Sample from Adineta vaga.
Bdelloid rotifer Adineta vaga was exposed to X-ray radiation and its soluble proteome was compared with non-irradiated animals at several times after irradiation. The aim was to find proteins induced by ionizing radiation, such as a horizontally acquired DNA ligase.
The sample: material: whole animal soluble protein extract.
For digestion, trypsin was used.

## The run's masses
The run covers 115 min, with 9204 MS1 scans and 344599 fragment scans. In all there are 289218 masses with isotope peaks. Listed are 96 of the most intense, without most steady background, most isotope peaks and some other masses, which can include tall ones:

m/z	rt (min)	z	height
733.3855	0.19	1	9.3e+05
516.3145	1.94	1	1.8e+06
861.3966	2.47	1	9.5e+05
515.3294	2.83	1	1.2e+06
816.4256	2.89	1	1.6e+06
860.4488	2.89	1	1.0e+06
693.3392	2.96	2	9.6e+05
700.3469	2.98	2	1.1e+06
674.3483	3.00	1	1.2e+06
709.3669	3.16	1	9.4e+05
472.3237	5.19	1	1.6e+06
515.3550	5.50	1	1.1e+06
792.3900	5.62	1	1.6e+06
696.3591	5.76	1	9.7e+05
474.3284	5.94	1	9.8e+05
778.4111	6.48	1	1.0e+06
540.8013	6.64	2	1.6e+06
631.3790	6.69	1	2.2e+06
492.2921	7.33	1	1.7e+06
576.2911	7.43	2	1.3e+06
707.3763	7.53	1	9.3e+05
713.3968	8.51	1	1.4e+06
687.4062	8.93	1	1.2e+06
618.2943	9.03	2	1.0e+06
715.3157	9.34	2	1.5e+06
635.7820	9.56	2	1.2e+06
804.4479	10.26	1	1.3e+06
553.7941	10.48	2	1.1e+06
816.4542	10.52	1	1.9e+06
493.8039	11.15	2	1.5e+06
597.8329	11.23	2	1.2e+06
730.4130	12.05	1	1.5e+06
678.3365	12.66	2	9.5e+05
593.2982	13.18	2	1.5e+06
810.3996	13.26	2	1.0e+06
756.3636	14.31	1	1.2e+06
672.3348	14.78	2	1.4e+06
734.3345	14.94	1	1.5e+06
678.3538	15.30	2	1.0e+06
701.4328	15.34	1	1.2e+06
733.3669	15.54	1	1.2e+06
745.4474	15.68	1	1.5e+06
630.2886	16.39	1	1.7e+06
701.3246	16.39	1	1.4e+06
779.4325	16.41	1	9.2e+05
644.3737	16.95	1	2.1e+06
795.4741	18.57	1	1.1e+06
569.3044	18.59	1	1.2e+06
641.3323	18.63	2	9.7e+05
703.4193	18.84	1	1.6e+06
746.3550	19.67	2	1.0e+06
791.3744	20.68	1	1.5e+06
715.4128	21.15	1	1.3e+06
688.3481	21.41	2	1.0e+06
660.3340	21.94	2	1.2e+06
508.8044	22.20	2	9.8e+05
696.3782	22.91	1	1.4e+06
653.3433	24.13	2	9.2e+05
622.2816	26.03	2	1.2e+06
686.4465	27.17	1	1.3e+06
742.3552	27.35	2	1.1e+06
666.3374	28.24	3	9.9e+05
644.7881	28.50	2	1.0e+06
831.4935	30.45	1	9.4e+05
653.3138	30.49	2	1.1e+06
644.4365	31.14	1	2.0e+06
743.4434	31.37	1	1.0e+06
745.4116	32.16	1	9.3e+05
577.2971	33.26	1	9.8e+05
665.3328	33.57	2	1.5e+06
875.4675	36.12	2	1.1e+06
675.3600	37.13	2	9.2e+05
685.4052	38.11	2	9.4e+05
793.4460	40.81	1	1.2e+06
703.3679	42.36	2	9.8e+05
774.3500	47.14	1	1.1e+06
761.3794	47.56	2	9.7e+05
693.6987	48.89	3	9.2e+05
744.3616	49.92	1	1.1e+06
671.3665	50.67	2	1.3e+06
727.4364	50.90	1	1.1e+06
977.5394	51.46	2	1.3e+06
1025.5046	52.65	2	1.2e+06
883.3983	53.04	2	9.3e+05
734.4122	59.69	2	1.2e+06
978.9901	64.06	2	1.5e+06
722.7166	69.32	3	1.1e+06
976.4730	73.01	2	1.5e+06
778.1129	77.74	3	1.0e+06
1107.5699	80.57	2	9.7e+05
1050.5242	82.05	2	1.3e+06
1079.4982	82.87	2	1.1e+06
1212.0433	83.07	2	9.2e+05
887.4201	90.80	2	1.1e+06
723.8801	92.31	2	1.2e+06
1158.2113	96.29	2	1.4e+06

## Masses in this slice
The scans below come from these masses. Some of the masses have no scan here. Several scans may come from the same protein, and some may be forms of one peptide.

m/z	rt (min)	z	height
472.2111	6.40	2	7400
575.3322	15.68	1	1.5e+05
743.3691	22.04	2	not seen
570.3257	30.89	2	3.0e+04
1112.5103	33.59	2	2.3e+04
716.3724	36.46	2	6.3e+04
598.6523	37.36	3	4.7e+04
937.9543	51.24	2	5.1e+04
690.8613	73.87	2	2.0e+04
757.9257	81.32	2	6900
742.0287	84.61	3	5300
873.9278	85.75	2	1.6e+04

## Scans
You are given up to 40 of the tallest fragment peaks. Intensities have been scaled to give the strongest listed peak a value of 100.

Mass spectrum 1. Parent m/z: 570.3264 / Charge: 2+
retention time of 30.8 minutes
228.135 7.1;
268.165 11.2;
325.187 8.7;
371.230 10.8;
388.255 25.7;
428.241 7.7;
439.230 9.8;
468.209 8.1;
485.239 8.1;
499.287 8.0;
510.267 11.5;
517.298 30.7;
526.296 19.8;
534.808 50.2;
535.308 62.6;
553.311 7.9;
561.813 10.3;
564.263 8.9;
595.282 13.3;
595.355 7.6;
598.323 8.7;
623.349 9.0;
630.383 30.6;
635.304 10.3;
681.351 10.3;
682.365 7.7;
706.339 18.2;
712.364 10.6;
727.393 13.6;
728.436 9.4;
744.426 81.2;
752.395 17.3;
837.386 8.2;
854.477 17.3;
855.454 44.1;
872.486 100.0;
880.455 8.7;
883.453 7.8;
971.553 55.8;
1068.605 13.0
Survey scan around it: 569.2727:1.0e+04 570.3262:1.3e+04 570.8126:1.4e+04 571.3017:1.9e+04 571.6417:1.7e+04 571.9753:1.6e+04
Interpretation: APVQNIEQLK, probability 99%
Peak identities:
228.135 7.1 <int. VQ>;
268.165 11.2 <b3>;
325.187 8.7 <int. PVQ>;
371.230 10.8 <y3-NH3>;
388.255 25.7 <y3>;
428.241 7.7 <?>;
439.230 9.8 <int. PVQN>;
468.209 8.1 <?>;
485.239 8.1 <int. QNIE>;
499.287 8.0 <y4-H2O>;
510.267 11.5 <b5>;
517.298 30.7 <y4>;
526.296 19.8 <y9-NH3²⁺>;
534.808 50.2 <y9²⁺>;
535.308 62.6 <y9²⁺+i>;
553.311 7.9 <?>;
561.813 10.3 <precursor-NH3²⁺>;
564.263 8.9 <?>;
595.282 13.3 <?>;
595.355 7.6 <a6>;
598.323 8.7 <?>;
623.349 9.0 <b6>;
630.383 30.6 <y5>;
635.304 10.3 <?>;
681.351 10.3 <?>;
682.365 7.7 <?>;
706.339 18.2 <?>;
712.364 10.6 <?>;
727.393 13.6 <y6-NH3>;
728.436 9.4 <?>;
744.426 81.2 <y6>;
752.395 17.3 <b7>;
837.386 8.2 <?>;
854.477 17.3 <y7-H2O>;
855.454 44.1 <y7-NH3>;
872.486 100.0 <y7>;
880.455 8.7 <b8>;
883.453 7.8 <?>;
971.553 55.8 <y8>;
1068.605 13.0 <y9>

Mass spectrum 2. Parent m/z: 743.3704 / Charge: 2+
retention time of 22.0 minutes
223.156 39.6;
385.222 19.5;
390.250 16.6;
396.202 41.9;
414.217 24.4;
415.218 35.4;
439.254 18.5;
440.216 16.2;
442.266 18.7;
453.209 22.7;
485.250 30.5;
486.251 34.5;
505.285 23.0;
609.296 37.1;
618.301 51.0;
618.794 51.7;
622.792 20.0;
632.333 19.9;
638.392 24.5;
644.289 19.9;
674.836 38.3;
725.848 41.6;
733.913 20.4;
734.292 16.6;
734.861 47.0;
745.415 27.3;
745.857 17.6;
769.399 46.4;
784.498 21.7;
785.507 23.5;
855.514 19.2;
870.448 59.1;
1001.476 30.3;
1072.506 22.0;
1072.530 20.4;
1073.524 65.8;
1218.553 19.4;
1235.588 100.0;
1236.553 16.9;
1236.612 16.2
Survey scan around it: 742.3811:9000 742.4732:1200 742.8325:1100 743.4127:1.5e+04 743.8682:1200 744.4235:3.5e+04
Interpretation: HIYAMTHELSQR, probability 99%
Peak identities:
223.156 39.6 <a2>;
385.222 19.5 <?>;
390.250 16.6 <?>;
396.202 41.9 <b3-H2O>;
414.217 24.4 <b3>;
415.218 35.4 <?>;
439.254 18.5 <?>;
440.216 16.2 <?>;
442.266 18.7 <?>;
453.209 22.7 <?>;
485.250 30.5 <b4>;
486.251 34.5 <?>;
505.285 23.0 <?>;
609.296 37.1 <y10-H2O²⁺>;
618.301 51.0 <y10²⁺>;
618.794 51.7 <?>;
622.792 20.0 <?>;
632.333 19.9 <y5>;
638.392 24.5 <?>;
644.289 19.9 <?>;
674.836 38.3 <y11²⁺>;
725.848 41.6 <?>;
733.913 20.4 <?>;
734.292 16.6 <?>;
734.861 47.0 <precursor-NH3²⁺>;
745.415 27.3 <?>;
745.857 17.6 <?>;
769.399 46.4 <y6>;
784.498 21.7 <?>;
785.507 23.5 <?>;
855.514 19.2 <?>;
870.448 59.1 <y7>;
1001.476 30.3 <y8>;
1072.506 22.0 <?>;
1072.530 20.4 <y9>;
1073.524 65.8 <?>;
1218.553 19.4 <y10-NH3>;
1235.588 100.0 <y10>;
1236.553 16.9 <?>;
1236.612 16.2 <?>

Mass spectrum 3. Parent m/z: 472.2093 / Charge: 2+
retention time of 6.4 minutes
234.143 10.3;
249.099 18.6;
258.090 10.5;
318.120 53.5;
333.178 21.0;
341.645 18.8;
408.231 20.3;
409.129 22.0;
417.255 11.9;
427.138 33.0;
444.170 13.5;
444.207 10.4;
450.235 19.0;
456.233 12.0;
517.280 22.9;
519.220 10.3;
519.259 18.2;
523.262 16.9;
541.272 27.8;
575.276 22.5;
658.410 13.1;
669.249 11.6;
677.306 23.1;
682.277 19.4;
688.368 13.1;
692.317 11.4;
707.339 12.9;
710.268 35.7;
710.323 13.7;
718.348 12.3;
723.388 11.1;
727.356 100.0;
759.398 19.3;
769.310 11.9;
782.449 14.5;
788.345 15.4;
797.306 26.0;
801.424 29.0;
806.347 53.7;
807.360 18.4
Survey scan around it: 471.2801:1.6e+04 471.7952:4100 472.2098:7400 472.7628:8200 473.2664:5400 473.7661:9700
Interpretation: HEC(cam)PWSK, probability 99%
Peak identities:
234.143 10.3 <y2>;
249.099 18.6 <b2-H2O>;
258.090 10.5 <?>;
318.120 53.5 <?>;
333.178 21.0 <?>;
341.645 18.8 <?>;
408.231 20.3 <?>;
409.129 22.0 <b3-H2O>;
417.255 11.9 <?>;
427.138 33.0 <b3>;
444.170 13.5 <int. C(cam)PW>;
444.207 10.4 <?>;
450.235 19.0 <?>;
456.233 12.0 <?>;
517.280 22.9 <y4>;
519.220 10.3 <?>;
519.259 18.2 <?>;
523.262 16.9 <?>;
541.272 27.8 <?>;
575.276 22.5 <?>;
658.410 13.1 <?>;
669.249 11.6 <?>;
677.306 23.1 <y5>;
682.277 19.4 <a5>;
688.368 13.1 <?>;
692.317 11.4 <?>;
707.339 12.9 <?>;
710.268 35.7 <b5>;
710.323 13.7 <?>;
718.348 12.3 <?>;
723.388 11.1 <?>;
727.356 100.0 <?>;
759.398 19.3 <?>;
769.310 11.9 <a6>;
782.449 14.5 <?>;
788.345 15.4 <?>;
797.306 26.0 <b6>;
801.424 29.0 <?>;
806.347 53.7 <y6>;
807.360 18.4 <?>

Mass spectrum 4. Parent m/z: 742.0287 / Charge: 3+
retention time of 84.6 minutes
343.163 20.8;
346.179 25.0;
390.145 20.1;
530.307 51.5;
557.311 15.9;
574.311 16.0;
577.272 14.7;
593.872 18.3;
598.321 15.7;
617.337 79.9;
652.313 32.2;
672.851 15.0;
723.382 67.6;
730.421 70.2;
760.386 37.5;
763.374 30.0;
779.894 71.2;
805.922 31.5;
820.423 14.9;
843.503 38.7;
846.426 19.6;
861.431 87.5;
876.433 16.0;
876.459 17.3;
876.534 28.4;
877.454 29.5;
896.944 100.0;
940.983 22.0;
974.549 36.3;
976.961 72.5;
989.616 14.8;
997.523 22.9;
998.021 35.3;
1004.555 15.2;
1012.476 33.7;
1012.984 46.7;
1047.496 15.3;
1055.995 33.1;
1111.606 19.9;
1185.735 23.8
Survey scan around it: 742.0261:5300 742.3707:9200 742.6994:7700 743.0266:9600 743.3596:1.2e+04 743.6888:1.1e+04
Interpretation: LSAC(cam)AYSQMTHMLLSLANGR, probability 99%
Peak identities:
343.163 20.8 <?>;
346.179 25.0 <y3>;
390.145 20.1 <int. SAC(cam)A>;
530.307 51.5 <y5>;
557.311 15.9 <?>;
574.311 16.0 <?>;
577.272 14.7 <?>;
593.872 18.3 <?>;
598.321 15.7 <y11-NH3²⁺>;
617.337 79.9 <y6>;
652.313 32.2 <?>;
672.851 15.0 <?>;
723.382 67.6 <?>;
730.421 70.2 <y7>;
760.386 37.5 <?>;
763.374 30.0 <?>;
779.894 71.2 <y14²⁺>;
805.922 31.5 <?>;
820.423 14.9 <?>;
843.503 38.7 <y8>;
846.426 19.6 <?>;
861.431 87.5 <y15²⁺>;
876.433 16.0 <?>;
876.459 17.3 <?>;
876.534 28.4 <?>;
877.454 29.5 <?>;
896.944 100.0 <y16²⁺>;
940.983 22.0 <?>;
974.549 36.3 <y9>;
976.961 72.5 <y17²⁺>;
989.616 14.8 <?>;
997.523 22.9 <?>;
998.021 35.3 <?>;
1004.555 15.2 <?>;
1012.476 33.7 <y18²⁺>;
1012.984 46.7 <y18²⁺+i>;
1047.496 15.3 <y19-NH3²⁺>;
1055.995 33.1 <y19²⁺>;
1111.606 19.9 <y10>;
1185.735 23.8 <?>

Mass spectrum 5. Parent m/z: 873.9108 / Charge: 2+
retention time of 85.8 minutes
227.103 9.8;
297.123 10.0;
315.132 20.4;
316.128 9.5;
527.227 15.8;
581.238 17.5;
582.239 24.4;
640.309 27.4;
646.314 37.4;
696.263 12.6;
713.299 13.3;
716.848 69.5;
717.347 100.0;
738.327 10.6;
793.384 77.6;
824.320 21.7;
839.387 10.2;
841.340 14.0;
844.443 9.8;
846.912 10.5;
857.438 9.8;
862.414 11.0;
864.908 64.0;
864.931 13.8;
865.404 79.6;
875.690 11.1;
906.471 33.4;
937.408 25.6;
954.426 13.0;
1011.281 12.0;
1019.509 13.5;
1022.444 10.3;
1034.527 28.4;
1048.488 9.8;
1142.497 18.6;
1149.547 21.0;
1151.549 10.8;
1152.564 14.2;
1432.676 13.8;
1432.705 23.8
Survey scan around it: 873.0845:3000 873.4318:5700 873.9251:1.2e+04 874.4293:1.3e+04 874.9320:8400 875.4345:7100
Interpretation: QGEPWDQIFNDIER, probability 90%
Peak identities:
227.103 9.8 <int. EP>;
297.123 10.0 <b3-H2O>;
315.132 20.4 <b3>;
316.128 9.5 <?>;
527.227 15.8 <int. PWDQ>;
581.238 17.5 <b5-NH3>;
582.239 24.4 <?>;
640.309 27.4 <int. PWDQI>;
646.314 37.4 <y5>;
696.263 12.6 <b6-NH3>;
713.299 13.3 <b6>;
716.848 69.5 <y11²⁺>;
717.347 100.0 <y11²⁺+i>;
738.327 10.6 <?>;
793.384 77.6 <y6>;
824.320 21.7 <b7-NH3>;
839.387 10.2 <?>;
841.340 14.0 <b7>;
844.443 9.8 <?>;
846.912 10.5 <?>;
857.438 9.8 <?>;
862.414 11.0 <?>;
864.908 64.0 <precursor-H2O²⁺>;
864.931 13.8 <?>;
865.404 79.6 <precursor-NH3²⁺>;
875.690 11.1 <?>;
906.471 33.4 <y7>;
937.408 25.6 <b8-NH3>;
954.426 13.0 <b8>;
1011.281 12.0 <?>;
1019.509 13.5 <?>;
1022.444 10.3 <?>;
1034.527 28.4 <y8>;
1048.488 9.8 <?>;
1142.497 18.6 <?>;
1149.547 21.0 <y9>;
1151.549 10.8 <?>;
1152.564 14.2 <?>;
1432.676 13.8 <y11>;
1432.705 23.8 <?>

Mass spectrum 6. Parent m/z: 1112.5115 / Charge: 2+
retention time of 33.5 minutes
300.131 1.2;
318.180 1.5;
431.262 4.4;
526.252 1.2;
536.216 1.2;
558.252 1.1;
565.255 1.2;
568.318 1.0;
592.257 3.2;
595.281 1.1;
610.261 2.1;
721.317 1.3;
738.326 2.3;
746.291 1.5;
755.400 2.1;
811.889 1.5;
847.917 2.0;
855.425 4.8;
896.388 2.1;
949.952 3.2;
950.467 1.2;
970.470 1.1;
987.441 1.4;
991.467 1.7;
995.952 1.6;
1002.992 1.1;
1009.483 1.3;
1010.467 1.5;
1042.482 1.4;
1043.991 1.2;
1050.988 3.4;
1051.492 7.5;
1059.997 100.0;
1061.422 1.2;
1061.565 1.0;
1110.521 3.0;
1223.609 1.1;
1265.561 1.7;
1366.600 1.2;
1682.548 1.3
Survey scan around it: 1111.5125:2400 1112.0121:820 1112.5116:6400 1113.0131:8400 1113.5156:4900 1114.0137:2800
Interpretation: unassigned

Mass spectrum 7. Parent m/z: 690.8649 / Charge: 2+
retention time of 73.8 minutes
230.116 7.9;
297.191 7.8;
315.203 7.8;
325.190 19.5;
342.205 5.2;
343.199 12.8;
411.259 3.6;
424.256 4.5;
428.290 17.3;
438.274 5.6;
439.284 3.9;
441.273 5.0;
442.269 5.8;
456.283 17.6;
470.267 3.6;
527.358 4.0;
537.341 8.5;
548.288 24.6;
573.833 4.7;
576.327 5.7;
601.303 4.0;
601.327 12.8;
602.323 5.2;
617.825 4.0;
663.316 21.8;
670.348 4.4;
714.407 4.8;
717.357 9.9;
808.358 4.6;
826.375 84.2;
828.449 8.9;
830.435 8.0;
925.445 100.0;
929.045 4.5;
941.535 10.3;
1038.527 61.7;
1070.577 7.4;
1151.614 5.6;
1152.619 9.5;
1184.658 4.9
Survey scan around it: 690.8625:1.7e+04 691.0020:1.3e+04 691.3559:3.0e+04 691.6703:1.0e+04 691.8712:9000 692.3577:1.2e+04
Interpretation: GATLLVYDELMR, probability 99%
Peak identities:
230.116 7.9 <b3>;
297.191 7.8 <?>;
315.203 7.8 <a4>;
325.190 19.5 <b4-H2O>;
342.205 5.2 <?>;
343.199 12.8 <b4>;
411.259 3.6 <?>;
424.256 4.5 <?>;
428.290 17.3 <a5>;
438.274 5.6 <b5-H2O>;
439.284 3.9 <?>;
441.273 5.0 <?>;
442.269 5.8 <?>;
456.283 17.6 <b5>;
470.267 3.6 <?>;
527.358 4.0 <?>;
537.341 8.5 <b6-H2O>;
548.288 24.6 <y4>;
573.833 4.7 <?>;
576.327 5.7 <?>;
601.303 4.0 <?>;
601.327 12.8 <?>;
602.323 5.2 <?>;
617.825 4.0 <y10-H2O²⁺>;
663.316 21.8 <y5>;
670.348 4.4 <?>;
714.407 4.8 <?>;
717.357 9.9 <?>;
808.358 4.6 <y6-H2O>;
826.375 84.2 <y6>;
828.449 8.9 <?>;
830.435 8.0 <?>;
925.445 100.0 <y7>;
929.045 4.5 <?>;
941.535 10.3 <?>;
1038.527 61.7 <y8>;
1070.577 7.4 <?>;
1151.614 5.6 <y9>;
1152.619 9.5 <?>;
1184.658 4.9 <?>

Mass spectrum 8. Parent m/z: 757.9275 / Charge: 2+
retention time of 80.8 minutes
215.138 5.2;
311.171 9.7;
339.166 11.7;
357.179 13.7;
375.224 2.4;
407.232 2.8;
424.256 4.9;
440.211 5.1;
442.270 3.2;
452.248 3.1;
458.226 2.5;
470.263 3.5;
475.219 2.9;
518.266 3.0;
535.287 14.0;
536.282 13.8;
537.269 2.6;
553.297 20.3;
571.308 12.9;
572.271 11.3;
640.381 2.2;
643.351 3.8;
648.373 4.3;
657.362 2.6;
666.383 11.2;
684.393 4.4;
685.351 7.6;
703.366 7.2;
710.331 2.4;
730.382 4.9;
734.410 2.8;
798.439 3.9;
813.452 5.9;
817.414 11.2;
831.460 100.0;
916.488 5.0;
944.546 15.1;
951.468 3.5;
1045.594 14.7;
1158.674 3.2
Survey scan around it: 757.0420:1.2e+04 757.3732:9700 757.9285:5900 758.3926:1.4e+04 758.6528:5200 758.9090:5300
Interpretation: ELNLTIPPYVDLK, probability 99%
Peak identities:
215.138 5.2 <a2>;
311.171 9.7 <?>;
339.166 11.7 <b3-H2O>;
357.179 13.7 <b3>;
375.224 2.4 <y3>;
407.232 2.8 <y7-H2O²⁺>;
424.256 4.9 <?>;
440.211 5.1 <?>;
442.270 3.2 <a4>;
452.248 3.1 <b4-H2O>;
458.226 2.5 <?>;
470.263 3.5 <b4>;
475.219 2.9 <int. PYVD>;
518.266 3.0 <?>;
535.287 14.0 <?>;
536.282 13.8 <?>;
537.269 2.6 <?>;
553.297 20.3 <b5-H2O>;
571.308 12.9 <b5>;
572.271 11.3 <int. PPYVD>;
640.381 2.2 <?>;
643.351 3.8 <?>;
648.373 4.3 <?>;
657.362 2.6 <?>;
666.383 11.2 <b6-H2O>;
684.393 4.4 <b6>;
685.351 7.6 <?>;
703.366 7.2 <?>;
710.331 2.4 <?>;
730.382 4.9 <?>;
734.410 2.8 <y6>;
798.439 3.9 <?>;
813.452 5.9 <y7-H2O>;
817.414 11.2 <?>;
831.460 100.0 <y7>;
916.488 5.0 <?>;
944.546 15.1 <y8>;
951.468 3.5 <?>;
1045.594 14.7 <y9>;
1158.674 3.2 <y10>

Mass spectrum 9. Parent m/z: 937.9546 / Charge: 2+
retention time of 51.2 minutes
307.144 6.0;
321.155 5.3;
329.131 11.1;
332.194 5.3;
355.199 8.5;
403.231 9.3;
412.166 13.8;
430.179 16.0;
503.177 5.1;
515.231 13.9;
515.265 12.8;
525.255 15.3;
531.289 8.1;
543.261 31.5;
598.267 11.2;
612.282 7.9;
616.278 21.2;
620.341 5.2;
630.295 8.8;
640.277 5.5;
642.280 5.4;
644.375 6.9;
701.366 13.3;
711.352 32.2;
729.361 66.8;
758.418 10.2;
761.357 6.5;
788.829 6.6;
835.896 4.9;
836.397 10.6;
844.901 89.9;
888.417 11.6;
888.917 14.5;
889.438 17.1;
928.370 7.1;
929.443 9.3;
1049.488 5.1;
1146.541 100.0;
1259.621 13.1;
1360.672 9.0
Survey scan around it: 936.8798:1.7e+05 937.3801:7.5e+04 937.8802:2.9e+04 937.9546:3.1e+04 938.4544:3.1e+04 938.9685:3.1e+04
Interpretation: VSPAC(cam)TLPC(pam)MNLQGGQK, probability 60%
Peak identities:
307.144 6.0 <?>;
321.155 5.3 <?>;
329.131 11.1 <int. PAC(cam)>;
332.194 5.3 <y3>;
355.199 8.5 <b4>;
403.231 9.3 <?>;
412.166 13.8 <?>;
430.179 16.0 <int. PAC(cam)T>;
503.177 5.1 <?>;
515.231 13.9 <b5>;
515.265 12.8 <?>;
525.255 15.3 <?>;
531.289 8.1 <?>;
543.261 31.5 <int. PAC(cam)TL>;
598.267 11.2 <b6-H2O>;
612.282 7.9 <?>;
616.278 21.2 <b6>;
620.341 5.2 <?>;
630.295 8.8 <?>;
640.277 5.5 <?>;
642.280 5.4 <?>;
644.375 6.9 <?>;
701.366 13.3 <a7>;
711.352 32.2 <b7-H2O>;
729.361 66.8 <b7>;
758.418 10.2 <?>;
761.357 6.5 <?>;
788.829 6.6 <?>;
835.896 4.9 <y15-H2O²⁺>;
836.397 10.6 <?>;
844.901 89.9 <y15²⁺>;
888.417 11.6 <y16²⁺>;
888.917 14.5 <y16²⁺+i>;
889.438 17.1 <?>;
928.370 7.1 <?>;
929.443 9.3 <precursor-NH3²⁺>;
1049.488 5.1 <y9>;
1146.541 100.0 <y10>;
1259.621 13.1 <y11>;
1360.672 9.0 <y12>

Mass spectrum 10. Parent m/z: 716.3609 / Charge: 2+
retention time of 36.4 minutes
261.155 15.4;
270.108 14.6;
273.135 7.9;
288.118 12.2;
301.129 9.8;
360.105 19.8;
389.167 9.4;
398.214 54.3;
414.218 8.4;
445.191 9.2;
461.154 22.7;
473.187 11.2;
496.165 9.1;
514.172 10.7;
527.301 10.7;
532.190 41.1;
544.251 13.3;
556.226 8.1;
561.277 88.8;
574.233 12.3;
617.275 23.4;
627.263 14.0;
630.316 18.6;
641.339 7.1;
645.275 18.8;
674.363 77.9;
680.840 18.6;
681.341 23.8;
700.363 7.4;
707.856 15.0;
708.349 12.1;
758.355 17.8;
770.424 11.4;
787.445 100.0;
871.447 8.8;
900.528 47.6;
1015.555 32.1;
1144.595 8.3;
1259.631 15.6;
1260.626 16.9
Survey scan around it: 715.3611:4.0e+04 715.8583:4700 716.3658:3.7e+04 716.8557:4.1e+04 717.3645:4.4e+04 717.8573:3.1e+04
Interpretation: no reliable match

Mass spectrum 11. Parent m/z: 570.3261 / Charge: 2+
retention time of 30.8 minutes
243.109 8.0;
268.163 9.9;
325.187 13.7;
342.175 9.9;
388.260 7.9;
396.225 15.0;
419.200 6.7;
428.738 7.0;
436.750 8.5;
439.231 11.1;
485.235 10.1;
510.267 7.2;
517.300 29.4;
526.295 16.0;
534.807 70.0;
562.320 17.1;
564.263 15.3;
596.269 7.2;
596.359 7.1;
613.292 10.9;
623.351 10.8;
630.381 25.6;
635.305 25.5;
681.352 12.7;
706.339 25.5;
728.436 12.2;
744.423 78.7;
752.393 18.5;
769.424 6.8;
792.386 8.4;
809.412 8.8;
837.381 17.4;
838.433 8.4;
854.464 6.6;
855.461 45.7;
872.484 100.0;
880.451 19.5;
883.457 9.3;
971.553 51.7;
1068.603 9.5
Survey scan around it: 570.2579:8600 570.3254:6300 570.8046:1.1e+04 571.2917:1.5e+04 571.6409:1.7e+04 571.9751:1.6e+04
Same precursor as scan 1 and at about the same time. The peaks in common include scan 1's y3, y4, y5, y6, y7, y8, y9 and y9²⁺.
Interpretation: APVQNIEQLK, probability 99%
Peak identities:
243.109 8.0 <int. QN>;
268.163 9.9 <b3>;
325.187 13.7 <int. PVQ>;
342.175 9.9 <int. VQN>;
388.260 7.9 <y3>;
396.225 15.0 <b4>;
419.200 6.7 <?>;
428.738 7.0 <?>;
436.750 8.5 <y7²⁺>;
439.231 11.1 <int. PVQN>;
485.235 10.1 <int. QNIE>;
510.267 7.2 <b5>;
517.300 29.4 <y4>;
526.295 16.0 <y9-NH3²⁺>;
534.807 70.0 <y9²⁺>;
562.320 17.1 <?>;
564.263 15.3 <?>;
596.269 7.2 <?>;
596.359 7.1 <?>;
613.292 10.9 <?>;
623.351 10.8 <b6>;
630.381 25.6 <y5>;
635.305 25.5 <?>;
681.352 12.7 <int. PVQNIE>;
706.339 25.5 <?>;
728.436 12.2 <?>;
744.423 78.7 <y6>;
752.393 18.5 <b7>;
769.424 6.8 <?>;
792.386 8.4 <?>;
809.412 8.8 <?>;
837.381 17.4 <?>;
838.433 8.4 <?>;
854.464 6.6 <y7-H2O>;
855.461 45.7 <y7-NH3>;
872.484 100.0 <y7>;
880.451 19.5 <b8>;
883.457 9.3 <?>;
971.553 51.7 <y8>;
1068.603 9.5 <y9>

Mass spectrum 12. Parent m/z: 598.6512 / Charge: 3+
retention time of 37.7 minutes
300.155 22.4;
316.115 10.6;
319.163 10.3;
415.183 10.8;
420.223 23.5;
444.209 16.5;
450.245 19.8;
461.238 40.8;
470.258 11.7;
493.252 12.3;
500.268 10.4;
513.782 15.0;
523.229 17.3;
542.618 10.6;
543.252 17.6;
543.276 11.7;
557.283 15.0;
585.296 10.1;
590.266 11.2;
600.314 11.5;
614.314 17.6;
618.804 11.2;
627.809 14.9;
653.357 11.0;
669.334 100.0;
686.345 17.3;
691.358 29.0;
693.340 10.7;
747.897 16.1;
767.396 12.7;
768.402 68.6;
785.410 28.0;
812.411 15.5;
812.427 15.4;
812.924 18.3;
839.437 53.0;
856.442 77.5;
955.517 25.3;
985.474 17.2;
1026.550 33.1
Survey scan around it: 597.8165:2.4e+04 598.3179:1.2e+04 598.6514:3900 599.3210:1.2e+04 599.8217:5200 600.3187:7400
Interpretation: no peptide assigned

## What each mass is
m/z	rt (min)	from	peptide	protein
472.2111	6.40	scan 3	HEC(cam)PWSK	Histone deacetylase domain-containing protein (A0A815Q7Y6)
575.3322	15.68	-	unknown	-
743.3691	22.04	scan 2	HIYAMTHELSQR	Histidine decarboxylase (A0A814HQV0)
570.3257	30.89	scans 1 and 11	APVQNIEQLK	a variant or close relative of Histone deacetylase domain-containing protein (A0A815Q7Y6)
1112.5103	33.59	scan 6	unknown	-
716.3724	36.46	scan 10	unknown	-
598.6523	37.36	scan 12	unknown	-
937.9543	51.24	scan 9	VSPAC(cam)TLPC(pam)MNLQGGQK (uncertain)	protein acetyllysine N-acetyltransferase (A0A814JHU3), if the peptide is right
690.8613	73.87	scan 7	GATLLVYDELMR	Histone deacetylase domain-containing protein (A0A815Q7Y6)
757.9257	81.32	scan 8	ELNLTIPPYVDLK	protein acetyllysine N-acetyltransferase (A0A814JHU3)
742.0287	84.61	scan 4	LSAC(cam)AYSQMTHMLLSLANGR	Histone deacetylase domain-containing protein (A0A815Q7Y6)
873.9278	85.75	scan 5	QGEPWDQIFNDIER	Histidine decarboxylase (A0A814HQV0)

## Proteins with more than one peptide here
- Scans 1, 3, 4, 7 and 11: 4 peptides of Histone deacetylase domain-containing protein (XAT740_LOCUS37358, A0A815Q7Y6, Adineta ricciae) or of its close relatives.
- Scans 2 and 5: 2 peptides of Histidine decarboxylase (JYZ213_LOCUS16694, A0A814HQV0, Adineta steineri). These scans cover residues 49-62 and 526-537 of its 641 residues.